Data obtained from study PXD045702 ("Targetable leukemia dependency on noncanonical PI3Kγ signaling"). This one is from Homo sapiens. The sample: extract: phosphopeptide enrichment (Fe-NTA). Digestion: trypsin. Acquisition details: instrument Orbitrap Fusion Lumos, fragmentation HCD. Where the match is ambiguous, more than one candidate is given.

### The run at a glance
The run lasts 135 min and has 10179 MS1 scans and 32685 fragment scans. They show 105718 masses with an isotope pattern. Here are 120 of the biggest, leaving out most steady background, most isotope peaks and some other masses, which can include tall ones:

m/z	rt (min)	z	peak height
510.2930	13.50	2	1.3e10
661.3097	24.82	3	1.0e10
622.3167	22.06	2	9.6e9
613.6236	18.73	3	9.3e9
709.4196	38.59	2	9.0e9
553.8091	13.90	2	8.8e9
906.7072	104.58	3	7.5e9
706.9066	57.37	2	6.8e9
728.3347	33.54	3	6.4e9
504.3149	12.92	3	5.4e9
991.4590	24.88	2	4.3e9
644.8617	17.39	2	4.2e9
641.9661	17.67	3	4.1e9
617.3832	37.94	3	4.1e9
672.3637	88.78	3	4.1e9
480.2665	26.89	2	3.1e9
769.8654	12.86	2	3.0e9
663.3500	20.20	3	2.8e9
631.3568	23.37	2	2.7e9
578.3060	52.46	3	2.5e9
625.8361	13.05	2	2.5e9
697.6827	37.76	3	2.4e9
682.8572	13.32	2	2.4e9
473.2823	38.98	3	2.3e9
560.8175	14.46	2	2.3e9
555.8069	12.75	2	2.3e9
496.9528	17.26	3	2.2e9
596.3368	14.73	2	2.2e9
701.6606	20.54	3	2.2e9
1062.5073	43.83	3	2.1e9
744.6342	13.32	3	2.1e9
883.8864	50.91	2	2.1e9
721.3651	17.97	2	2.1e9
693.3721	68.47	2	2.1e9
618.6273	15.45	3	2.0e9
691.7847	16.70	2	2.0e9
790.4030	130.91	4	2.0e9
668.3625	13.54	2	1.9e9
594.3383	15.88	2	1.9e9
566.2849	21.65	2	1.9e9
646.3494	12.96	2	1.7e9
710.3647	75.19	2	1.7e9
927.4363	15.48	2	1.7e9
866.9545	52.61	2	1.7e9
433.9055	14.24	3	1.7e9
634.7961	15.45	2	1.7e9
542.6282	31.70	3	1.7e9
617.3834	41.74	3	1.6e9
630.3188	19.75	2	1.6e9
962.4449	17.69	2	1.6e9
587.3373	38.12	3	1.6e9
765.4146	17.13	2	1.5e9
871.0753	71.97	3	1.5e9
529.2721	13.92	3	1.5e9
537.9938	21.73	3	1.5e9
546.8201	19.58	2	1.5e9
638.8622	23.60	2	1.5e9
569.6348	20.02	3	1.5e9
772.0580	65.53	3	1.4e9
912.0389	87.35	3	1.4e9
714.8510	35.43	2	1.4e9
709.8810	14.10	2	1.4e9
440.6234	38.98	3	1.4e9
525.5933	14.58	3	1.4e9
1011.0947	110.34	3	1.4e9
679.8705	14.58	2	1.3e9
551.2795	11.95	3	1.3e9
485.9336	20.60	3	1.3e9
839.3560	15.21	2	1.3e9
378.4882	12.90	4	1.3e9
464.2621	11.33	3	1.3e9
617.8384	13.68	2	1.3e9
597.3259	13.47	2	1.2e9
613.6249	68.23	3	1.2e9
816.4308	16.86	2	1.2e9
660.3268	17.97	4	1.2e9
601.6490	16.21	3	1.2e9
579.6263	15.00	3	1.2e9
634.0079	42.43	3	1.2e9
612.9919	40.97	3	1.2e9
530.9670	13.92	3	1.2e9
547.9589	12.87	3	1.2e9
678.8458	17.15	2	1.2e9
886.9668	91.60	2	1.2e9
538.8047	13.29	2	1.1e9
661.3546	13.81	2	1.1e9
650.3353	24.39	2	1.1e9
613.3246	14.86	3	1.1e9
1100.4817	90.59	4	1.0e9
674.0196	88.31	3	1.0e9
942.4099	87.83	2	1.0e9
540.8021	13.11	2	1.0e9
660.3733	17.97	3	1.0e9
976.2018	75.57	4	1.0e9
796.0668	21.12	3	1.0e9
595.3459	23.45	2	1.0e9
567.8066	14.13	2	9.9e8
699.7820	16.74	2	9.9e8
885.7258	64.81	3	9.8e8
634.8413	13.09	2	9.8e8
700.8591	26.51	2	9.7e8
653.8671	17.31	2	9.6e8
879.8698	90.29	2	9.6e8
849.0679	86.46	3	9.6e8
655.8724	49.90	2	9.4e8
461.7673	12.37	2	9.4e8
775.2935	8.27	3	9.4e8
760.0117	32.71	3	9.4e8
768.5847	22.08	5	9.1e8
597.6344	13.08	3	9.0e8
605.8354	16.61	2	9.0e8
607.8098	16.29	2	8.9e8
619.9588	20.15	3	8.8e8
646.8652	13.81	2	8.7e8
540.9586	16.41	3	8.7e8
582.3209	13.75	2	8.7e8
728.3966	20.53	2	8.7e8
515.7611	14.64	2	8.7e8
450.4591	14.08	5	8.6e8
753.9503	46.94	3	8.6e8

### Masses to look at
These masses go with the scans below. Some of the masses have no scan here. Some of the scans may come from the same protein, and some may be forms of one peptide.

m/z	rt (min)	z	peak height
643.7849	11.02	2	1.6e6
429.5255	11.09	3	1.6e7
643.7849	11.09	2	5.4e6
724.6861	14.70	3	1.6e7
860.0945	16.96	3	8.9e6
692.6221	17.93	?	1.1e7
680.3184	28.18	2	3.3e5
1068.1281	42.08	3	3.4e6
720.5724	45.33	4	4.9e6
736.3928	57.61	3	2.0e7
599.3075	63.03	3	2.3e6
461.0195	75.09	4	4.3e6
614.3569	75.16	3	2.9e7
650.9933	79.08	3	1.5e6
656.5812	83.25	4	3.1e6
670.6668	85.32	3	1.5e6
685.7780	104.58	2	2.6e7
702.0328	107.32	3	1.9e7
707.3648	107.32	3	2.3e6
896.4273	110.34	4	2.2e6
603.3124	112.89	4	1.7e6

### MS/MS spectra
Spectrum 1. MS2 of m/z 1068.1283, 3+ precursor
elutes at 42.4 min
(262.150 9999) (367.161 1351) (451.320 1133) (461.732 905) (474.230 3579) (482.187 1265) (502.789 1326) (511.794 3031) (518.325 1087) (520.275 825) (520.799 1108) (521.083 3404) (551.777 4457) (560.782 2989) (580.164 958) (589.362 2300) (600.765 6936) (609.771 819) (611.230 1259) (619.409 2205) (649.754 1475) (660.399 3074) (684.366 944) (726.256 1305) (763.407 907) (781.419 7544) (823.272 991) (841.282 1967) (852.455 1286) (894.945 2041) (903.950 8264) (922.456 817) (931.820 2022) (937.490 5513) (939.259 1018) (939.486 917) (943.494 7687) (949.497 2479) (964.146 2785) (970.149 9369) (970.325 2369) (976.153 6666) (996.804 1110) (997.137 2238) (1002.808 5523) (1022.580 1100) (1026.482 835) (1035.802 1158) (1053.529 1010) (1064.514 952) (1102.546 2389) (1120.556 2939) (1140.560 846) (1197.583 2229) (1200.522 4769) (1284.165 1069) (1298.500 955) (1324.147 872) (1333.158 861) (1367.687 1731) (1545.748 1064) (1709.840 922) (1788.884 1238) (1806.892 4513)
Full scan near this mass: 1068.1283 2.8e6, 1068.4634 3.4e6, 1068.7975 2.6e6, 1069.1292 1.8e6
Peptide candidates:
* [TMTpro]-S[Phospho]RS[Phospho]RS[Phospho]PT[Phospho]PPSSAGLGSNSAPPIPDSR: 0.85
Protein: Calcium homeostasis endoplasmic reticulum protein (CHERP, Q8IWX8)
Peak identities:
(262.150 9999) [y2] (367.161 1351) [n/a] (451.320 1133) [n/a] (461.732 905) [y9-17^2] (474.230 3579) [y4] (482.187 1265) [n/a] (502.789 1326) [n/a] (511.794 3031) [n/a] (518.325 1087) [n/a] (520.275 825) [internal PPIPD] (520.799 1108) [n/a] (521.083 3404) [n/a] (551.777 4457) [n/a] (560.782 2989) [n/a] (580.164 958) [n/a] (589.362 2300) [n/a] (600.765 6936) [n/a] (609.771 819) [n/a] (611.230 1259) [n/a] (619.409 2205) [n/a] (649.754 1475) [b7-98^2] (660.399 3074) [n/a] (684.366 944) [y6] (726.256 1305) [n/a] (763.407 907) [y7-18] (781.419 7544) [y7] (823.272 991) [n/a] (841.282 1967) [n/a] (852.455 1286) [y8] (894.945 2041) [y19-18^2] (903.950 8264) [y19^2] (922.456 817) [y9-17] (931.820 2022) [n/a] (937.490 5513) [n/a] (939.259 1018) [n/a] (939.486 917) [y9] (943.494 7687) [n/a] (949.497 2479) [n/a] (964.146 2785) [n/a] (970.149 9369) [n/a] (970.325 2369) [n/a] (976.153 6666) [n/a] (996.804 1110) [n/a] (997.137 2238) [n/a] (1002.808 5523) [n/a] (1022.580 1100) [n/a] (1026.482 835) [n/a] (1035.802 1158) [n/a] (1053.529 1010) [y10] (1064.514 952) [n/a] (1102.546 2389) [n/a] (1120.556 2939) [n/a] (1140.560 846) [y11] (1197.583 2229) [y12] (1200.522 4769) [n/a] (1284.165 1069) [n/a] (1298.500 955) [b7-98] (1324.147 872) [n/a] (1333.158 861) [n/a] (1367.687 1731) [y14] (1545.748 1064) [n/a] (1709.840 922) [y18] (1788.884 1238) [y19-18] (1806.892 4513) [y19]

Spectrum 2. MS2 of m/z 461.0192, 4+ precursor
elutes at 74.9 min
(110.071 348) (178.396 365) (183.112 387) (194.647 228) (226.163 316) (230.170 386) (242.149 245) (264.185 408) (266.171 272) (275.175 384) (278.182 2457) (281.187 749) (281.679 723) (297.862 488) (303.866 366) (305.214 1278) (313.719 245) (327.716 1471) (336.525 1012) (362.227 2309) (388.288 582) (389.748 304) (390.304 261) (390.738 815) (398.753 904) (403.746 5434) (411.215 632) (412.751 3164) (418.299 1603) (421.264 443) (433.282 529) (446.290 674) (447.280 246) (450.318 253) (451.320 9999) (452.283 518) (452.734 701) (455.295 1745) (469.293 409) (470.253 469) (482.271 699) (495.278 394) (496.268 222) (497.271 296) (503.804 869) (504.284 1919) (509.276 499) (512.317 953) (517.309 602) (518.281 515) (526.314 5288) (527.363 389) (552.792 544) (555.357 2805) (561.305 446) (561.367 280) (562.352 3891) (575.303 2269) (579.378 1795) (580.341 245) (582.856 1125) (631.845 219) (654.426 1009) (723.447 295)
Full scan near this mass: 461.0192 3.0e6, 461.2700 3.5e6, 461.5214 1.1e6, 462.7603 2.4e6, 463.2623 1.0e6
Peptide candidates:
* [TMTpro]-LHVS[Phospho]TINLQK[TMTpro]: 0.98
Protein: Serine/threonine-protein kinase mTOR (MTOR, P42345)
Peak identities:
(110.071 348) [imm. H] (178.396 365) [n/a] (183.112 387) [n/a] (194.647 228) [n/a] (226.163 316) [y1^2] (230.170 386) [n/a] (242.149 245) [internal LQ] (264.185 408) [n/a] (266.171 272) [n/a] (275.175 384) [n/a] (278.182 2457) [b2^2] (281.187 749) [n/a] (281.679 723) [y2-17^2] (297.862 488) [n/a] (303.866 366) [n/a] (305.214 1278) [cleaved tag] (313.719 245) [n/a] (327.716 1471) [b3^2] (336.525 1012) [n/a] (362.227 2309) [b4-98^2] (388.288 582) [n/a] (389.748 304) [n/a] (390.304 261) [a1] (390.738 815) [n/a] (398.753 904) [n/a] (403.746 5434) [n/a] (411.215 632) [b4^2] (412.751 3164) [b5-98^2] (418.299 1603) [b1] (421.264 443) [n/a] (433.282 529) [n/a] (446.290 674) [n/a] (447.280 246) [n/a] (450.318 253) [n/a] (451.320 9999) [y1] (452.283 518) [n/a] (452.734 701) [b5-18^2] (455.295 1745) [n/a] (469.293 409) [b6-98^2] (470.253 469) [n/a] (482.271 699) [n/a] (495.278 394) [n/a] (496.268 222) [n/a] (497.271 296) [n/a] (503.804 869) [n/a] (504.284 1919) [n/a] (509.276 499) [b6-18^2] (512.317 953) [n/a] (517.309 602) [n/a] (518.281 515) [b6^2] (526.314 5288) [b7-98^2] (527.363 389) [a2] (552.792 544) [n/a] (555.357 2805) [b2] (561.305 446) [n/a] (561.367 280) [y2-18] (562.352 3891) [y2-17] (575.303 2269) [b7^2] (579.378 1795) [y2] (580.341 245) [n/a] (582.856 1125) [b8-98^2] (631.845 219) [b8^2] (654.426 1009) [b3] (723.447 295) [b4-98]

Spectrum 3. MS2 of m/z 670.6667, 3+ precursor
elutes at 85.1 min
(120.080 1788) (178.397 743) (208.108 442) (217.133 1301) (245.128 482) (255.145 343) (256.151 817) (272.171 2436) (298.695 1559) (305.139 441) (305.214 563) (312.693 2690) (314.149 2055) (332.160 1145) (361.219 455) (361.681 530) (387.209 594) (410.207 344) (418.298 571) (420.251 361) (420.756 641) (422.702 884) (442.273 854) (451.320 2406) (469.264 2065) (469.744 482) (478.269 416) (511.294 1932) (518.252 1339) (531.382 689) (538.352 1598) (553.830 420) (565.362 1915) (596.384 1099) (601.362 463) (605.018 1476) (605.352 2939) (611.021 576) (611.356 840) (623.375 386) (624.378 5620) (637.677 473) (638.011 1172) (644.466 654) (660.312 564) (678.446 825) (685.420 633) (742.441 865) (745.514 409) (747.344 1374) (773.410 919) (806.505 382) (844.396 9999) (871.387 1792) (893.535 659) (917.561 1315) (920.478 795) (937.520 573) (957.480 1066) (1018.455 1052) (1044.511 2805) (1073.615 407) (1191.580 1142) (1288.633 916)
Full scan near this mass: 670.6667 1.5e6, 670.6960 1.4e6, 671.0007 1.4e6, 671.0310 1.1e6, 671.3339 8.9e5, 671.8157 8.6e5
Peptide candidates:
* [TMTpro]-HS[Phospho]LPFSLPSQMEPR: 0.99
Protein: E3 ubiquitin-protein ligase CBL (CBL, P22681)
Peak identities:
(120.080 1788) [imm. F] (178.397 743) [n/a] (208.108 442) [n/a] (217.133 1301) [internal PF-28] (245.128 482) [internal PF] (255.145 343) [y2-17] (256.151 817) [b2-98^2] (272.171 2436) [y2] (298.695 1559) [n/a] (305.139 441) [b2^2] (305.214 563) [cleaved tag] (312.693 2690) [b3-98^2] (314.149 2055) [internal PFS-18] (332.160 1145) [internal PFS] (361.219 455) [b4-98^2] (361.681 530) [b3^2] (387.209 594) [n/a] (410.207 344) [b4^2] (418.298 571) [n/a] (420.251 361) [n/a] (420.756 641) [n/a] (422.702 884) [y7^2] (442.273 854) [b1] (451.320 2406) [n/a] (469.264 2065) [n/a] (469.744 482) [n/a] (478.269 416) [b6-98^2] (511.294 1932) [b2-98] (518.252 1339) [b6-18^2] (531.382 689) [n/a] (538.352 1598) [n/a] (553.830 420) [n/a] (565.362 1915) [n/a] (596.384 1099) [n/a] (601.362 463) [n/a] (605.018 1476) [n/a] (605.352 2939) [n/a] (611.021 576) [n/a] (611.356 840) [n/a] (623.375 386) [n/a] (624.378 5620) [b3-98] (637.677 473) [n/a] (638.011 1172) [p-98^3] (644.466 654) [n/a] (660.312 564) [y5] (678.446 825) [n/a] (685.420 633) [n/a] (742.441 865) [n/a] (745.514 409) [n/a] (747.344 1374) [y6] (773.410 919) [n/a] (806.505 382) [n/a] (844.396 9999) [y7] (871.387 1792) [n/a] (893.535 659) [n/a] (917.561 1315) [n/a] (920.478 795) [n/a] (937.520 573) [n/a] (957.480 1066) [y8] (1018.455 1052) [n/a] (1044.511 2805) [y9] (1073.615 407) [n/a] (1191.580 1142) [y10] (1288.633 916) [y11]

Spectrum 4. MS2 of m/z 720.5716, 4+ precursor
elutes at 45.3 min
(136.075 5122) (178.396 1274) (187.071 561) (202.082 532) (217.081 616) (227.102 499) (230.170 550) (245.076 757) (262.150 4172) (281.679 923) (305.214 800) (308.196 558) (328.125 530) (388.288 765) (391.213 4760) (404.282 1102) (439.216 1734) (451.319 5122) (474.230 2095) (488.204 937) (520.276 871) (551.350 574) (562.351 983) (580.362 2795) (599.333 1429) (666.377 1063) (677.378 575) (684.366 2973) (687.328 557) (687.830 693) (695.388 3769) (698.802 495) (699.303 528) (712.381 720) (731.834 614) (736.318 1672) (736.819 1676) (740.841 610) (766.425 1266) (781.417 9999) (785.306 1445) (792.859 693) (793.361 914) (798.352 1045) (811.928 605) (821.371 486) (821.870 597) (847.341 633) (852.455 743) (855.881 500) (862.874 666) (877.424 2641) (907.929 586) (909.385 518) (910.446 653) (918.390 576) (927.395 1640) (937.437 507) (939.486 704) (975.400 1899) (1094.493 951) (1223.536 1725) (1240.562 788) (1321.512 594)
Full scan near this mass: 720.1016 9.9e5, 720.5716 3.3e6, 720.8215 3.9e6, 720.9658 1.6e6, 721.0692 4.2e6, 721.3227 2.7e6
Compared with scan 1, this peptide measures about 323.11 Da lighter. The peaks in common include that scan's y2, y4, y6, y7, y8 and y9.
Peptide candidates:
* [TMTpro]-S[Phospho]RS[Phospho]PT[Phospho]PPSSAGLGSNSAPPIPDSR: 0.80
Protein: Calcium homeostasis endoplasmic reticulum protein (CHERP, Q8IWX8), if the peptide is right
Peak identities:
(136.075 5122) [n/a] (178.396 1274) [n/a] (187.071 561) [n/a] (202.082 532) [n/a] (217.081 616) [n/a] (227.102 499) [n/a] (230.170 550) [n/a] (245.076 757) [n/a] (262.150 4172) [y2] (281.679 923) [n/a] (305.214 800) [cleaved tag] (308.196 558) [internal PPI] (328.125 530) [n/a] (388.288 765) [n/a] (391.213 4760) [y7^2] (404.282 1102) [n/a] (439.216 1734) [n/a] (451.319 5122) [n/a] (474.230 2095) [y4] (488.204 937) [b5-98^2] (520.276 871) [internal PPIPD] (551.350 574) [n/a] (562.351 983) [n/a] (580.362 2795) [n/a] (599.333 1429) [n/a] (666.377 1063) [n/a] (677.378 575) [n/a] (684.366 2973) [y6] (687.328 557) [n/a] (687.830 693) [n/a] (695.388 3769) [n/a] (698.802 495) [n/a] (699.303 528) [n/a] (712.381 720) [n/a] (731.834 614) [n/a] (736.318 1672) [b11-98^2] (736.819 1676) [b11-98^2 M+1] (740.841 610) [n/a] (766.425 1266) [n/a] (781.417 9999) [y7] (785.306 1445) [b11^2] (792.859 693) [b12-98^2] (793.361 914) [b12-98^2 M+1] (798.352 1045) [n/a] (811.928 605) [n/a] (821.371 486) [b13-98^2] (821.870 597) [b13-98^2 M+1] (847.341 633) [n/a] (852.455 743) [y8] (855.881 500) [n/a] (862.874 666) [n/a] (877.424 2641) [n/a] (907.929 586) [n/a] (909.385 518) [n/a] (910.446 653) [n/a] (918.390 576) [n/a] (927.395 1640) [n/a] (937.437 507) [n/a] (939.486 704) [y9] (975.400 1899) [b5-98] (1094.493 951) [n/a] (1223.536 1725) [n/a] (1240.562 788) [n/a] (1321.512 594) [n/a]

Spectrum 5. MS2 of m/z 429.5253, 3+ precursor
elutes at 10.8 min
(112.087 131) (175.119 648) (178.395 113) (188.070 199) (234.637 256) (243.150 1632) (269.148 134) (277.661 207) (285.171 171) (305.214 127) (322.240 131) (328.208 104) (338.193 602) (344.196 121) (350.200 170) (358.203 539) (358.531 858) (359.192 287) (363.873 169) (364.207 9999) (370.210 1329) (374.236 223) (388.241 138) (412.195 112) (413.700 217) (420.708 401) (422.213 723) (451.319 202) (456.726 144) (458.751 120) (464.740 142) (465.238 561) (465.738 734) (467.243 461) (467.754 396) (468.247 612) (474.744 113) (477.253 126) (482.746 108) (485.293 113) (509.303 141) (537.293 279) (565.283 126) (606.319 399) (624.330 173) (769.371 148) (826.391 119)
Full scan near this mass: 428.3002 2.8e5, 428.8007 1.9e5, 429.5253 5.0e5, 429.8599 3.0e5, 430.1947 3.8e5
Peptide candidates:
* [TMTpro]-S[Phospho]YS[Phospho]PGRR: 0.90
Protein: Calcium homeostasis endoplasmic reticulum protein (CHERP, Q8IWX8)
Peak identities:
(112.087 131) [imm. R-17] (175.119 648) [y1] (178.395 113) [n/a] (188.070 199) [n/a] (234.637 256) [y4-17^2] (243.150 1632) [y4^2] (269.148 134) [n/a] (277.661 207) [y5-98^2] (285.171 171) [n/a] (305.214 127) [cleaved tag] (322.240 131) [n/a] (328.208 104) [n/a] (338.193 602) [n/a] (344.196 121) [n/a] (350.200 170) [n/a] (358.203 539) [n/a] (358.531 858) [n/a] (359.192 287) [y6-98^2] (363.873 169) [n/a] (364.207 9999) [n/a] (370.210 1329) [n/a] (374.236 223) [n/a] (388.241 138) [y3] (412.195 112) [n/a] (413.700 217) [n/a] (420.708 401) [n/a] (422.213 723) [n/a] (451.319 202) [n/a] (456.726 144) [n/a] (458.751 120) [n/a] (464.740 142) [n/a] (465.238 561) [n/a] (465.738 734) [n/a] (467.243 461) [n/a] (467.754 396) [n/a] (468.247 612) [n/a] (474.744 113) [n/a] (477.253 126) [n/a] (482.746 108) [n/a] (485.293 113) [y4] (509.303 141) [n/a] (537.293 279) [b2-98] (565.283 126) [n/a] (606.319 399) [n/a] (624.330 173) [n/a] (769.371 148) [n/a] (826.391 119) [n/a]

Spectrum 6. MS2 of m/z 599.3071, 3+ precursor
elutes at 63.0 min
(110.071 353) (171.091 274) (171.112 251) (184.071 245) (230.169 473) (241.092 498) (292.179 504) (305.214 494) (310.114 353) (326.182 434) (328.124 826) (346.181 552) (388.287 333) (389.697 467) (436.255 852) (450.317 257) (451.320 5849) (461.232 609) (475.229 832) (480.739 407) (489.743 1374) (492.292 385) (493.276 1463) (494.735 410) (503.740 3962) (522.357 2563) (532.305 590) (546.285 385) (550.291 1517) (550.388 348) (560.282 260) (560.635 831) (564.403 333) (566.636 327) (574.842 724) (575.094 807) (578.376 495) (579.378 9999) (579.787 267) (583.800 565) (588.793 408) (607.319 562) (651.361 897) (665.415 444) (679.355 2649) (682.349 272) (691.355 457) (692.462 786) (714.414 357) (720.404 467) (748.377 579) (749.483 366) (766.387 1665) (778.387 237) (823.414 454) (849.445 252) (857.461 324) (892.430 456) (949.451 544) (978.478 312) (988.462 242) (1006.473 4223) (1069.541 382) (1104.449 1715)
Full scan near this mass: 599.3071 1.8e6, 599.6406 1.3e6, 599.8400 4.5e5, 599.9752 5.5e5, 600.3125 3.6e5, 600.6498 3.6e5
Peptide candidates:
* [TMTpro]-MGWSGS[Phospho]GGLGAK[TMTpro]: 0.99
Protein: Calcium homeostasis endoplasmic reticulum protein (CHERP, Q8IWX8)
Peak identities:
(110.071 353) [n/a] (171.091 274) [n/a] (171.112 251) [internal GL] (184.071 245) [n/a] (230.169 473) [n/a] (241.092 498) [n/a] (292.179 504) [n/a] (305.214 494) [cleaved tag] (310.114 353) [n/a] (326.182 434) [n/a] (328.124 826) [n/a] (346.181 552) [n/a] (388.287 333) [n/a] (389.697 467) [n/a] (436.255 852) [b1] (450.317 257) [n/a] (451.320 5849) [y1] (461.232 609) [n/a] (475.229 832) [n/a] (480.739 407) [n/a] (489.743 1374) [n/a] (492.292 385) [n/a] (493.276 1463) [b2] (494.735 410) [n/a] (503.740 3962) [n/a] (522.357 2563) [y2] (532.305 590) [n/a] (546.285 385) [n/a] (550.291 1517) [n/a] (550.388 348) [n/a] (560.282 260) [n/a] (560.635 831) [n/a] (564.403 333) [n/a] (566.636 327) [n/a] (574.842 724) [n/a] (575.094 807) [n/a] (578.376 495) [n/a] (579.378 9999) [y3] (579.787 267) [n/a] (583.800 565) [n/a] (588.793 408) [n/a] (607.319 562) [n/a] (651.361 897) [a3] (665.415 444) [n/a] (679.355 2649) [b3] (682.349 272) [n/a] (691.355 457) [n/a] (692.462 786) [y4] (714.414 357) [n/a] (720.404 467) [n/a] (748.377 579) [b4-18] (749.483 366) [y5] (766.387 1665) [b4] (778.387 237) [n/a] (823.414 454) [b5] (849.445 252) [n/a] (857.461 324) [n/a] (892.430 456) [b6-98] (949.451 544) [b7-98] (978.478 312) [n/a] (988.462 242) [n/a] (1006.473 4223) [b8-98] (1069.541 382) [n/a] (1104.449 1715) [b8]

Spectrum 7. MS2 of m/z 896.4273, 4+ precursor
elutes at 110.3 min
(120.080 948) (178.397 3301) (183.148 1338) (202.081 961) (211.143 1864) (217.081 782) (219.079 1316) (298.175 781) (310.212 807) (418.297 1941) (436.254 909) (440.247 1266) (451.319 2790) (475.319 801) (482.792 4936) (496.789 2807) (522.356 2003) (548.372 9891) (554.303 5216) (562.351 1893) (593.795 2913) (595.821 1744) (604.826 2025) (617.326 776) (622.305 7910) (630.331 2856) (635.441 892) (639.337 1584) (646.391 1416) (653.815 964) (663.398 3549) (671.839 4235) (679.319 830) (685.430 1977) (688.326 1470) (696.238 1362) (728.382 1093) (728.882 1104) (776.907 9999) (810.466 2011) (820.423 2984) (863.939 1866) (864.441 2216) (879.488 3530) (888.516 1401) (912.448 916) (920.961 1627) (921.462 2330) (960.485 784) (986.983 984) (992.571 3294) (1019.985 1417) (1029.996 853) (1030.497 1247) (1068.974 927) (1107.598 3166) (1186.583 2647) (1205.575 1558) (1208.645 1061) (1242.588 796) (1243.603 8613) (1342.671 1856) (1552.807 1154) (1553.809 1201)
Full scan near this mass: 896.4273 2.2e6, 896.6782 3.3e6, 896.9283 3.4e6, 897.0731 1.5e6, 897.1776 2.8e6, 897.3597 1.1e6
Peptide candidates:
* [TMTpro]-LGSTFS[Phospho]LDTSMSMNSSPLVGPEC[Carbamidomethyl]DHPK[TMTpro]: 0.99
Protein: E3 ubiquitin-protein ligase CBL (CBL, P22681)
Peak identities:
(120.080 948) [imm. F] (178.397 3301) [n/a] (183.148 1338) [internal PL-28] (202.081 961) [internal NS] (211.143 1864) [internal PL] (217.081 782) [internal DT] (219.079 1316) [internal SM] (298.175 781) [internal SPL] (310.212 807) [internal PLV] (418.297 1941) [b1] (436.254 909) [n/a] (440.247 1266) [n/a] (451.319 2790) [y1] (475.319 801) [b2] (482.792 4936) [n/a] (496.789 2807) [n/a] (522.356 2003) [n/a] (548.372 9891) [y2] (554.303 5216) [n/a] (562.351 1893) [b3] (593.795 2913) [y7^2] (595.821 1744) [n/a] (604.826 2025) [n/a] (617.326 776) [n/a] (622.305 7910) [y8^2] (630.331 2856) [n/a] (635.441 892) [n/a] (639.337 1584) [n/a] (646.391 1416) [n/a] (653.815 964) [n/a] (663.398 3549) [b4] (671.839 4235) [y9^2] (679.319 830) [n/a] (685.430 1977) [y3] (688.326 1470) [n/a] (696.238 1362) [n/a] (728.382 1093) [y10^2] (728.882 1104) [y10^2 M+1] (776.907 9999) [y11^2] (810.466 2011) [b5] (820.423 2984) [y12^2] (863.939 1866) [y13^2] (864.441 2216) [y13^2 M+1] (879.488 3530) [b6-98] (888.516 1401) [n/a] (912.448 916) [y14-17^2] (920.961 1627) [y14^2] (921.462 2330) [y14^2 M+1] (960.485 784) [y5] (986.983 984) [n/a] (992.571 3294) [b7-98] (1019.985 1417) [n/a] (1029.996 853) [y16^2] (1030.497 1247) [y16^2 M+1] (1068.974 927) [n/a] (1107.598 3166) [b8-98] (1186.583 2647) [y7] (1205.575 1558) [b8] (1208.645 1061) [b9-98] (1242.588 796) [n/a] (1243.603 8613) [y8] (1342.671 1856) [y9] (1552.807 1154) [y11] (1553.809 1201) [y11 M+1]

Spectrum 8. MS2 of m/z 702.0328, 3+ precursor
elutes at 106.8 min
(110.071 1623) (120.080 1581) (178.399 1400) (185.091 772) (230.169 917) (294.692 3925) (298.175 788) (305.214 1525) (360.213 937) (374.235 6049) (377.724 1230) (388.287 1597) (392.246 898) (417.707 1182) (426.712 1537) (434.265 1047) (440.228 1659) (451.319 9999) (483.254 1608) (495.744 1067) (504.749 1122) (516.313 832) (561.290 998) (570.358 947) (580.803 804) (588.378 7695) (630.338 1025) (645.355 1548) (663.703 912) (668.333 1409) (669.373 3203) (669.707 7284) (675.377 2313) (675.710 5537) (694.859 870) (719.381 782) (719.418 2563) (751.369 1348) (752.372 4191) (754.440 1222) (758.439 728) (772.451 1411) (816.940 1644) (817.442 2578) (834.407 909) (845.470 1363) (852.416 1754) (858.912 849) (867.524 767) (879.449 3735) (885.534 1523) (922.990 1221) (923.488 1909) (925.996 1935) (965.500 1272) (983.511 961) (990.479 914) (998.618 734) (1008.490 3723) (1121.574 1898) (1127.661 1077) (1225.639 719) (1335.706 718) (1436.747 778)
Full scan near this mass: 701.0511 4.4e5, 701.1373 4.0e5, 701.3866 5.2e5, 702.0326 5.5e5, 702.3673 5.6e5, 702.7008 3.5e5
Peptide candidates:
* [TMTpro]-S[Phospho]PVTTLLEC[Carbamidomethyl]MHK[TMTpro]: 0.99
Protein: Double-stranded RNA-specific adenosine deaminase (ADAR, P55265)
Peak identities:
(110.071 1623) [imm. H] (120.080 1581) [n/a] (178.399 1400) [n/a] (185.091 772) [n/a] (230.169 917) [n/a] (294.692 3925) [y2^2] (298.175 788) [internal PVT] (305.214 1525) [cleaved tag] (360.213 937) [y3^2] (374.235 6049) [n/a] (377.724 1230) [n/a] (388.287 1597) [n/a] (392.246 898) [n/a] (417.707 1182) [n/a] (426.712 1537) [n/a] (434.265 1047) [n/a] (440.228 1659) [y4^2] (451.319 9999) [y1] (483.254 1608) [n/a] (495.744 1067) [y5-18^2] (504.749 1122) [y5^2] (516.313 832) [n/a] (561.290 998) [y6^2] (570.358 947) [b3-98] (580.803 804) [n/a] (588.378 7695) [y2] (630.338 1025) [n/a] (645.355 1548) [n/a] (663.703 912) [n/a] (668.333 1409) [b3] (669.373 3203) [p-98^3] (669.707 7284) [p-98^3 M+1] (675.377 2313) [n/a] (675.710 5537) [n/a] (694.859 870) [n/a] (719.381 782) [n/a] (719.418 2563) [y3] (751.369 1348) [b4-18] (752.372 4191) [n/a] (754.440 1222) [n/a] (758.439 728) [n/a] (772.451 1411) [b5-98] (816.940 1644) [y11^2] (817.442 2578) [y11^2 M+1] (834.407 909) [n/a] (845.470 1363) [n/a] (852.416 1754) [b5-18] (858.912 849) [n/a] (867.524 767) [n/a] (879.449 3735) [y4] (885.534 1523) [b6-98] (922.990 1221) [n/a] (923.488 1909) [n/a] (925.996 1935) [n/a] (965.500 1272) [b6-18] (983.511 961) [b6] (990.479 914) [y5-18] (998.618 734) [b7-98] (1008.490 3723) [y5] (1121.574 1898) [y6] (1127.661 1077) [b8-98] (1225.639 719) [b8] (1335.706 718) [y8] (1436.747 778) [y9]

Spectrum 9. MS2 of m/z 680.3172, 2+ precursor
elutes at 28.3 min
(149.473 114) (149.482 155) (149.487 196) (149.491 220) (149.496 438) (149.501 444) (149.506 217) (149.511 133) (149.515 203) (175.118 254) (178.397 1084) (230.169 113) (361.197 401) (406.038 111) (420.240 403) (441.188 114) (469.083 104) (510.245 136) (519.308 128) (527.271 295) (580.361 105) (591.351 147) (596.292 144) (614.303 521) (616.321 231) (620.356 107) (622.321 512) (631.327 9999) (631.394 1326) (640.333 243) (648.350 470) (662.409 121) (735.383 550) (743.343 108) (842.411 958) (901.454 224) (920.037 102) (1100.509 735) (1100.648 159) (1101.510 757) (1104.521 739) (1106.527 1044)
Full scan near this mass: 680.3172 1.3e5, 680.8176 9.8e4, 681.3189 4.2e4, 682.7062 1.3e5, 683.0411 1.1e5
Peptide candidates:
* [TMTpro]-DVESPS[Phospho]WR: 0.95
Protein: Unconventional myosin-Ic (MYO1C, O00159)
Peak identities:
(149.473 114) [n/a] (149.482 155) [n/a] (149.487 196) [n/a] (149.491 220) [n/a] (149.496 438) [n/a] (149.501 444) [n/a] (149.506 217) [n/a] (149.511 133) [n/a] (149.515 203) [n/a] (175.118 254) [y1] (178.397 1084) [n/a] (230.169 113) [n/a] (361.197 401) [y2] (406.038 111) [n/a] (420.240 403) [b1] (441.188 114) [n/a] (469.083 104) [n/a] (510.245 136) [n/a] (519.308 128) [b2] (527.271 295) [y4-98] (580.361 105) [n/a] (591.351 147) [n/a] (596.292 144) [n/a] (614.303 521) [y5-98] (616.321 231) [n/a] (620.356 107) [a3] (622.321 512) [n/a] (631.327 9999) [p-98^2] (631.394 1326) [n/a] (640.333 243) [n/a] (648.350 470) [b3] (662.409 121) [n/a] (735.383 550) [b4] (743.343 108) [y6-98] (842.411 958) [y7-98] (901.454 224) [b6-98] (920.037 102) [n/a] (1100.509 735) [n/a] (1100.648 159) [n/a] (1101.510 757) [n/a] (1104.521 739) [n/a] (1106.527 1044) [n/a]

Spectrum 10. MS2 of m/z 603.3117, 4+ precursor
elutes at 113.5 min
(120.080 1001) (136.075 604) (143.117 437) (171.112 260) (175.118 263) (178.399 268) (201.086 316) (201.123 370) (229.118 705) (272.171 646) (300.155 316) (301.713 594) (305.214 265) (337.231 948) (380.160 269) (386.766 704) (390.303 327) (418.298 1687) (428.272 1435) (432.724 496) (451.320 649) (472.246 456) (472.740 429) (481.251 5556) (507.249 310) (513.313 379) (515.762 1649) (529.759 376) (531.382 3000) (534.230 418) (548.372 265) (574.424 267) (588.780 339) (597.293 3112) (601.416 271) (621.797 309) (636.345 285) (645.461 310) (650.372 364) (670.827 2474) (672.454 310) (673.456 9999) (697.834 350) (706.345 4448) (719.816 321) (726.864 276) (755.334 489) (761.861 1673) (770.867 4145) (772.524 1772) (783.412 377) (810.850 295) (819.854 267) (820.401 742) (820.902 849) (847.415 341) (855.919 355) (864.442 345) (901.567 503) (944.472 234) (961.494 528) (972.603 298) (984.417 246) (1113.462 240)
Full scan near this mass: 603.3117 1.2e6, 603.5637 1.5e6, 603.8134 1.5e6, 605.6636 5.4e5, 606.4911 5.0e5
Peptide candidates:
* [TMTpro]-LLAAVEAFYS[Phospho]PPSHDRPR: 0.99
Protein: Calcium homeostasis endoplasmic reticulum protein (CHERP, Q8IWX8)
Peak identities:
(120.080 1001) [imm. F] (136.075 604) [imm. Y] (143.117 437) [internal AV-28] (171.112 260) [internal AV] (175.118 263) [y1] (178.399 268) [n/a] (201.086 316) [internal EA] (201.123 370) [internal VE-28] (229.118 705) [internal VE] (272.171 646) [y2] (300.155 316) [internal AVE] (301.713 594) [n/a] (305.214 265) [cleaved tag] (337.231 948) [n/a] (380.160 269) [n/a] (386.766 704) [n/a] (390.303 327) [a1] (418.298 1687) [b1] (428.272 1435) [y3] (432.724 496) [y7^2] (451.320 649) [n/a] (472.246 456) [y8-18^2] (472.740 429) [y8-17^2] (481.251 5556) [y8^2] (507.249 310) [n/a] (513.313 379) [n/a] (515.762 1649) [y9-98^2] (529.759 376) [n/a] (531.382 3000) [b2] (534.230 418) [internal PPSHD] (548.372 265) [n/a] (574.424 267) [a3] (588.780 339) [n/a] (597.293 3112) [y10-98^2] (601.416 271) [n/a] (621.797 309) [n/a] (636.345 285) [n/a] (645.461 310) [a4] (650.372 364) [n/a] (670.827 2474) [y11-98^2] (672.454 310) [n/a] (673.456 9999) [b4] (697.834 350) [n/a] (706.345 4448) [y12-98^2] (719.816 321) [y11^2] (726.864 276) [n/a] (755.334 489) [y12^2] (761.861 1673) [n/a] (770.867 4145) [y13-98^2] (772.524 1772) [b5] (783.412 377) [n/a] (810.850 295) [y13-18^2] (819.854 267) [y13^2] (820.401 742) [y14-98^2] (820.902 849) [y14-98^2 M+1] (847.415 341) [y7-17] (855.919 355) [y15-98^2] (864.442 345) [y7] (901.567 503) [b6] (944.472 234) [y8-17] (961.494 528) [y8] (972.603 298) [b7] (984.417 246) [n/a] (1113.462 240) [n/a]

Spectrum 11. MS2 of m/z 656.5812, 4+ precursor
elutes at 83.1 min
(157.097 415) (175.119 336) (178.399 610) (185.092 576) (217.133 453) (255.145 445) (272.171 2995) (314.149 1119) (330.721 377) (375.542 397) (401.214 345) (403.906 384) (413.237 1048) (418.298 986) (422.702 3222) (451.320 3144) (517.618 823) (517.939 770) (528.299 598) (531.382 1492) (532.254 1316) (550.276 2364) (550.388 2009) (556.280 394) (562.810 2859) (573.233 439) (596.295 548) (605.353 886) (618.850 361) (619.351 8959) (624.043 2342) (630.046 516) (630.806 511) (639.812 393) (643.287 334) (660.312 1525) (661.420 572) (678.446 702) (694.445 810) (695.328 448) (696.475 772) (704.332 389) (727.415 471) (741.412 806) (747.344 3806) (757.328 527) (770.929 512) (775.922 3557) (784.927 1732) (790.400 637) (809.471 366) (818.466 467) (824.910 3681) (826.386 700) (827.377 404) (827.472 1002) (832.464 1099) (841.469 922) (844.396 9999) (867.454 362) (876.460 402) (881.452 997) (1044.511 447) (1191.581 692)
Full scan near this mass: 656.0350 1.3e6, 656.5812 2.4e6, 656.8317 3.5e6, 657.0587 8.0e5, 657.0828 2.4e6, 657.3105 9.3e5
Against scan 3, this peptide measures about 613.32 Da heavier. Recurring here: that scan's y2, y5, y6, y7, y7^2, y9 and y10.
Peptide candidates:
* [TMTpro]-ELTNRHS[Phospho]LPFSLPSQMEPR: 0.95
Protein: E3 ubiquitin-protein ligase CBL (CBL, P22681)
Peak identities:
(157.097 415) [internal PS-28] (175.119 336) [y1] (178.399 610) [n/a] (185.092 576) [internal PS] (217.133 453) [n/a] (255.145 445) [y2-17] (272.171 2995) [y2] (314.149 1119) [n/a] (330.721 377) [n/a] (375.542 397) [n/a] (401.214 345) [y3] (403.906 384) [n/a] (413.237 1048) [n/a] (418.298 986) [n/a] (422.702 3222) [y7^2] (451.320 3144) [n/a] (517.618 823) [n/a] (517.939 770) [n/a] (528.299 598) [b6^2] (531.382 1492) [n/a] (532.254 1316) [y4] (550.276 2364) [n/a] (550.388 2009) [n/a] (556.280 394) [b11^3] (562.810 2859) [b7-98^2] (573.233 439) [internal PSQME] (596.295 548) [y10^2] (605.353 886) [n/a] (618.850 361) [n/a] (619.351 8959) [b8-98^2] (624.043 2342) [n/a] (630.046 516) [n/a] (630.806 511) [n/a] (639.812 393) [n/a] (643.287 334) [y5-17] (660.312 1525) [y5] (661.420 572) [n/a] (678.446 702) [n/a] (694.445 810) [n/a] (695.328 448) [n/a] (696.475 772) [n/a] (704.332 389) [n/a] (727.415 471) [n/a] (741.412 806) [b10-98^2] (747.344 3806) [y6] (757.328 527) [n/a] (770.929 512) [n/a] (775.922 3557) [n/a] (784.927 1732) [b11-98^2] (790.400 637) [b10^2] (809.471 366) [n/a] (818.466 467) [n/a] (824.910 3681) [b11-18^2] (826.386 700) [y7-18] (827.377 404) [y7-17] (827.472 1002) [n/a] (832.464 1099) [n/a] (841.469 922) [b12-98^2] (844.396 9999) [y7] (867.454 362) [n/a] (876.460 402) [n/a] (881.452 997) [b12-18^2] (1044.511 447) [y9] (1191.581 692) [y10]

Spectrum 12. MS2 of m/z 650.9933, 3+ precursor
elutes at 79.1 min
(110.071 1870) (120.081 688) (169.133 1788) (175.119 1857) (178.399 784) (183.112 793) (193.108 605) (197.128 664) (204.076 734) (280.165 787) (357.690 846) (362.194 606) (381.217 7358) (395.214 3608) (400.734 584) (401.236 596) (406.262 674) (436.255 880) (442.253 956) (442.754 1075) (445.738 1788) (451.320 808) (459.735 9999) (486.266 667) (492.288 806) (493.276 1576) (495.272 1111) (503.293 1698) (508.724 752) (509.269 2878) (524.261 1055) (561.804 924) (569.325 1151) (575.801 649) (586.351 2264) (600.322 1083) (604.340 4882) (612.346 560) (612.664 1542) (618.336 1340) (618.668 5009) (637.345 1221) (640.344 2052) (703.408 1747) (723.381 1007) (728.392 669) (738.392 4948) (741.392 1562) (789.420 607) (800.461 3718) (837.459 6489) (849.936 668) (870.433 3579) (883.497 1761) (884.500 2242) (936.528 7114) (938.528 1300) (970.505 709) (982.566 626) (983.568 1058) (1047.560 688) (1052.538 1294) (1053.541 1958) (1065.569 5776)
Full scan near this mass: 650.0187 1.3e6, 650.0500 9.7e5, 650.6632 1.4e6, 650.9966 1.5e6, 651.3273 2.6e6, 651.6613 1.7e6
Peptide candidates:
* [TMTpro]-MGFTEVT[Phospho]PVTGASLR at M+1: 0.90
Protein: Double-stranded RNA-specific adenosine deaminase (ADAR, P55265)
Peak identities:
(110.071 1870) [n/a] (120.081 688) [imm. F] (169.133 1788) [n/a] (175.119 1857) [y1] (178.399 784) [n/a] (183.112 793) [n/a] (193.108 605) [n/a] (197.128 664) [n/a] (204.076 734) [n/a] (280.165 787) [n/a] (357.690 846) [n/a] (362.194 606) [n/a] (381.217 7358) [n/a] (395.214 3608) [n/a] (400.734 584) [y8^2] (401.236 596) [y8^2 M+1] (406.262 674) [n/a] (436.255 880) [b1] (442.253 956) [y9-98^2] (442.754 1075) [y9-98^2 M+1] (445.738 1788) [n/a] (451.320 808) [n/a] (459.735 9999) [n/a] (486.266 667) [y5-17] (492.288 806) [n/a] (493.276 1576) [b2] (495.272 1111) [n/a] (503.293 1698) [y5] (508.724 752) [n/a] (509.269 2878) [n/a] (524.261 1055) [n/a] (561.804 924) [n/a] (569.325 1151) [n/a] (575.801 649) [n/a] (586.351 2264) [n/a] (600.322 1083) [n/a] (604.340 4882) [y6] (612.346 560) [a3] (612.664 1542) [n/a] (618.336 1340) [n/a] (618.668 5009) [n/a] (637.345 1221) [n/a] (640.344 2052) [b3] (703.408 1747) [y7] (723.381 1007) [b4-18] (728.392 669) [n/a] (738.392 4948) [n/a] (741.392 1562) [b4] (789.420 607) [n/a] (800.461 3718) [y8] (837.459 6489) [n/a] (849.936 668) [n/a] (870.433 3579) [b5] (883.497 1761) [y9-98] (884.500 2242) [y9-98 M+1] (936.528 7114) [n/a] (938.528 1300) [n/a] (970.505 709) [n/a] (982.566 626) [y10-98] (983.568 1058) [y10-98 M+1] (1047.560 688) [n/a] (1052.538 1294) [b7-98] (1053.541 1958) [b7-98 M+1] (1065.569 5776) [n/a]

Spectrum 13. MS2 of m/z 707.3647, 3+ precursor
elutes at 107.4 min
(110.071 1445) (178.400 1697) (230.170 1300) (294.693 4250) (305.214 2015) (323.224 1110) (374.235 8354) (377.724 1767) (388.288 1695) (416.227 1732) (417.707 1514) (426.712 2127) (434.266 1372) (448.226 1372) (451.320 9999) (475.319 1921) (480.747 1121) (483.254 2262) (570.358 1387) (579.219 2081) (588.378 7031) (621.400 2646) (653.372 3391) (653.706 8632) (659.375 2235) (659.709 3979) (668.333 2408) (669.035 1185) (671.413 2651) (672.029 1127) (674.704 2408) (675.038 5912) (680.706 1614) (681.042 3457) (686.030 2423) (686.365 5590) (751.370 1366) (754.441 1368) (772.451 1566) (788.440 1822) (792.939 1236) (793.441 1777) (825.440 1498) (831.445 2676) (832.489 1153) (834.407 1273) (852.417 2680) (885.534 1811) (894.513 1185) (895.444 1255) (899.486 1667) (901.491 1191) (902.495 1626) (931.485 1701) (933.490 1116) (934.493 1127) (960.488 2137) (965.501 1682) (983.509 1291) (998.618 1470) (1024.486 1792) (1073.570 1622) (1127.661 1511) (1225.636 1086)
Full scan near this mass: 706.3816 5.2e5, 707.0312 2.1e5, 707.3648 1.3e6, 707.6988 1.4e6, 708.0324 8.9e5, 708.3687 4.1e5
Against scan 8, the neutral mass is about 16.00 Da heavier. Shared peaks include scan 8's b3, b6, b8, y1, y2 and y2^2. Shifted by that mass, divided by the ion's charge: that scan's y4 to 895.444, y4^2 to 448.226, y5 to 1024.486.
Peptide candidates:
* [TMTpro]-S[Phospho]PVTTLLEC[Carbamidomethyl]M[Oxidation]HK[TMTpro]: 0.99
Protein: Double-stranded RNA-specific adenosine deaminase (ADAR, P55265)
Peak identities:
(110.071 1445) [imm. H] (178.400 1697) [n/a] (230.170 1300) [n/a] (294.693 4250) [y2^2] (305.214 2015) [cleaved tag] (323.224 1110) [n/a] (374.235 8354) [n/a] (377.724 1767) [n/a] (388.288 1695) [n/a] (416.227 1732) [y4-64^2] (417.707 1514) [n/a] (426.712 2127) [n/a] (434.266 1372) [n/a] (448.226 1372) [y4^2] (451.320 9999) [y1] (475.319 1921) [n/a] (480.747 1121) [n/a] (483.254 2262) [n/a] (570.358 1387) [b3-98] (579.219 2081) [n/a] (588.378 7031) [y2] (621.400 2646) [n/a] (653.372 3391) [n/a] (653.706 8632) [n/a] (659.375 2235) [n/a] (659.709 3979) [n/a] (668.333 2408) [b3] (669.035 1185) [n/a] (671.413 2651) [y3-64] (672.029 1127) [n/a] (674.704 2408) [p-98^3] (675.038 5912) [n/a] (680.706 1614) [n/a] (681.042 3457) [n/a] (686.030 2423) [p-64^3] (686.365 5590) [p-64^3 M+1] (751.370 1366) [b4-18] (754.441 1368) [n/a] (772.451 1566) [b5-98] (788.440 1822) [n/a] (792.939 1236) [n/a] (793.441 1777) [n/a] (825.440 1498) [n/a] (831.445 2676) [y4-64] (832.489 1153) [n/a] (834.407 1273) [n/a] (852.417 2680) [b5-18] (885.534 1811) [b6-98] (894.513 1185) [n/a] (895.444 1255) [y4] (899.486 1667) [n/a] (901.491 1191) [n/a] (902.495 1626) [n/a] (931.485 1701) [n/a] (933.490 1116) [n/a] (934.493 1127) [n/a] (960.488 2137) [y5-64] (965.501 1682) [b6-18] (983.509 1291) [b6] (998.618 1470) [b7-98] (1024.486 1792) [y5] (1073.570 1622) [y6-64] (1127.661 1511) [b8-98] (1225.636 1086) [b8]

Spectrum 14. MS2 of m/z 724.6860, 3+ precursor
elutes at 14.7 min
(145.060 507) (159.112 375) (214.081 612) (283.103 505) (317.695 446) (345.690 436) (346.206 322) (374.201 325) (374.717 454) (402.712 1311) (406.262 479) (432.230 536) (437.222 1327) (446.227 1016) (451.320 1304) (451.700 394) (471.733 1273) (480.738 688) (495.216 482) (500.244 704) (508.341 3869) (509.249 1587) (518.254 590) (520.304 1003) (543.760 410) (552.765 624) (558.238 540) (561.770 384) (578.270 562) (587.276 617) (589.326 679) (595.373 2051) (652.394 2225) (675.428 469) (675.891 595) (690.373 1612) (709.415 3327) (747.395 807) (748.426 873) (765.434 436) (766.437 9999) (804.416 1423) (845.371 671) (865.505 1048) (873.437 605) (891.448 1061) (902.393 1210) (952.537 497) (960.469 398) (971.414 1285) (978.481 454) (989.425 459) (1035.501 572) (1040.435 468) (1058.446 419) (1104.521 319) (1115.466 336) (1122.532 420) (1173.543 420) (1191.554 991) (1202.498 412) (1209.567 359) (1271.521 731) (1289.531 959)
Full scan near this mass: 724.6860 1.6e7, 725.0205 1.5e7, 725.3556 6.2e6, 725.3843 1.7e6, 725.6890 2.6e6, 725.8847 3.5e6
Peptide candidates:
* [TMTpro]-TNS[Phospho]TGGSSGSSVGGGSGK[TMTpro]: 0.90
* [TMTpro]-TNST[Phospho]GGSSGSSVGGGSGK[TMTpro]: 0.10
The peaks do not settle the modification site.
Protein: ELKS/Rab6-interacting/CAST family member 1 (ERC1, Q8IUD2)
Peak identities, assuming the first:
(145.060 507) [internal GS] (159.112 375) [n/a] (214.081 612) [n/a] (283.103 505) [n/a] (317.695 446) [y4-18^2] (345.690 436) [n/a] (346.206 322) [y5-18^2] (374.201 325) [n/a] (374.717 454) [y6-18^2] (402.712 1311) [n/a] (406.262 479) [b1] (432.230 536) [n/a] (437.222 1327) [n/a] (446.227 1016) [n/a] (451.320 1304) [y1] (451.700 394) [n/a] (471.733 1273) [n/a] (480.738 688) [n/a] (495.216 482) [n/a] (500.244 704) [n/a] (508.341 3869) [y2] (509.249 1587) [n/a] (518.254 590) [n/a] (520.304 1003) [b2] (543.760 410) [n/a] (552.765 624) [n/a] (558.238 540) [n/a] (561.770 384) [n/a] (578.270 562) [n/a] (587.276 617) [n/a] (589.326 679) [b3-98] (595.373 2051) [y3] (652.394 2225) [y4] (675.428 469) [n/a] (675.891 595) [n/a] (690.373 1612) [b4-98] (709.415 3327) [y5] (747.395 807) [b5-98] (748.426 873) [y6-18] (765.434 436) [n/a] (766.437 9999) [y6] (804.416 1423) [b6-98] (845.371 671) [b5] (865.505 1048) [y7] (873.437 605) [n/a] (891.448 1061) [b7-98] (902.393 1210) [b6] (952.537 497) [y8] (960.469 398) [n/a] (971.414 1285) [b7-18] (978.481 454) [b8-98] (989.425 459) [b7] (1035.501 572) [b9-98] (1040.435 468) [n/a] (1058.446 419) [b8-18] (1104.521 319) [n/a] (1115.466 336) [b9-18] (1122.532 420) [b10-98] (1173.543 420) [n/a] (1191.554 991) [n/a] (1202.498 412) [b10-18] (1209.567 359) [b11-98] (1271.521 731) [n/a] (1289.531 959) [b11-18]

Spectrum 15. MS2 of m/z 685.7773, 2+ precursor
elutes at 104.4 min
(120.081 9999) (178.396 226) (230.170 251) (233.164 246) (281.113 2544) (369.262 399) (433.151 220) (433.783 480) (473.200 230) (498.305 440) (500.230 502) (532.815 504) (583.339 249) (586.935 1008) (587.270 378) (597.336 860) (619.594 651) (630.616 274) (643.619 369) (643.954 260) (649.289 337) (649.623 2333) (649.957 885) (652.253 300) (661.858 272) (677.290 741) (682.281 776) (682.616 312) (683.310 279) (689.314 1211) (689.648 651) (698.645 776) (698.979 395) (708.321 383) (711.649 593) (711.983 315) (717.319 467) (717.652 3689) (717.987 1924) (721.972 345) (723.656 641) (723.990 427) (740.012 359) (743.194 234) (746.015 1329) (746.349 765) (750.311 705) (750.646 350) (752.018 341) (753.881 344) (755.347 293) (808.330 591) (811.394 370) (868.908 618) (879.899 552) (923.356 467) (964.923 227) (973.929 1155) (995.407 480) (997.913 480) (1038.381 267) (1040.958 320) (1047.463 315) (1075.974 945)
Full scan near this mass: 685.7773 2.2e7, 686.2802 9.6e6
Peptide candidates: unknown

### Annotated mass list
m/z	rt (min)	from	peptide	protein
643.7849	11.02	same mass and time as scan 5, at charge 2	[TMTpro]-S[Phospho]YS[Phospho]PGRR	CHERP
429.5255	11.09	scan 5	[TMTpro]-S[Phospho]YS[Phospho]PGRR	CHERP
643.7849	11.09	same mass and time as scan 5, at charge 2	[TMTpro]-S[Phospho]YS[Phospho]PGRR	CHERP
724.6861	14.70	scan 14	[TMTpro]-TNS[Phospho]TGGSSGSSVGGGSGK[TMTpro] (site uncertain)	ERC1
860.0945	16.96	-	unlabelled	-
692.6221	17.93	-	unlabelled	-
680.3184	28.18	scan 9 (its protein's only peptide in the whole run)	[TMTpro]-DVESPS[Phospho]WR	MYO1C (rests on one peptide)
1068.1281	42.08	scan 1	[TMTpro]-S[Phospho]RS[Phospho]RS[Phospho]PT[Phospho]PPSSAGLGSNSAPPIPDSR	CHERP
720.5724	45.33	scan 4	[TMTpro]-S[Phospho]RS[Phospho]PT[Phospho]PPSSAGLGSNSAPPIPDSR (uncertain)	CHERP, if the peptide is right
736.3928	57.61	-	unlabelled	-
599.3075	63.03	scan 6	[TMTpro]-MGWSGS[Phospho]GGLGAK[TMTpro]	CHERP
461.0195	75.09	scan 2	[TMTpro]-LHVS[Phospho]TINLQK[TMTpro]	MTOR
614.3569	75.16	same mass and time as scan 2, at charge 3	[TMTpro]-LHVS[Phospho]TINLQK[TMTpro]	MTOR
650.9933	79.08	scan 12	[TMTpro]-MGFTEVT[Phospho]PVTGASLR at M+1	ADAR
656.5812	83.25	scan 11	[TMTpro]-ELTNRHS[Phospho]LPFSLPSQMEPR	CBL
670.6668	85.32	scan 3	[TMTpro]-HS[Phospho]LPFSLPSQMEPR	CBL
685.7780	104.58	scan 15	unlabelled	-
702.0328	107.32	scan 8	[TMTpro]-S[Phospho]PVTTLLEC[Carbamidomethyl]MHK[TMTpro]	ADAR
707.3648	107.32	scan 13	[TMTpro]-S[Phospho]PVTTLLEC[Carbamidomethyl]M[Oxidation]HK[TMTpro]	ADAR
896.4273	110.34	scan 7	[TMTpro]-LGSTFS[Phospho]LDTSMSMNSSPLVGPEC[Carbamidomethyl]DHPK[TMTpro]	CBL
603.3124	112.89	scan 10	[TMTpro]-LLAAVEAFYS[Phospho]PPSHDRPR	CHERP

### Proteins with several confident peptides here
- Scans 1, 5, 6 and 10: 4 peptides of Calcium homeostasis endoplasmic reticulum protein (CHERP, Q8IWX8). These scans cover residues 686-703, 804-810, 813-838 and 852-863 of its 916 residues. Scan 4 may belong here too.
- Scans 3, 7 and 11: 3 peptides of E3 ubiquitin-protein ligase CBL (CBL, P22681). These scans cover residues 613-631 and 637-663 of its 906 residues.
- Scans 8, 12 and 13: 2 peptides of Double-stranded RNA-specific adenosine deaminase (ADAR, P55265). These scans cover residues 614-625 and 802-816 of its 1226 residues.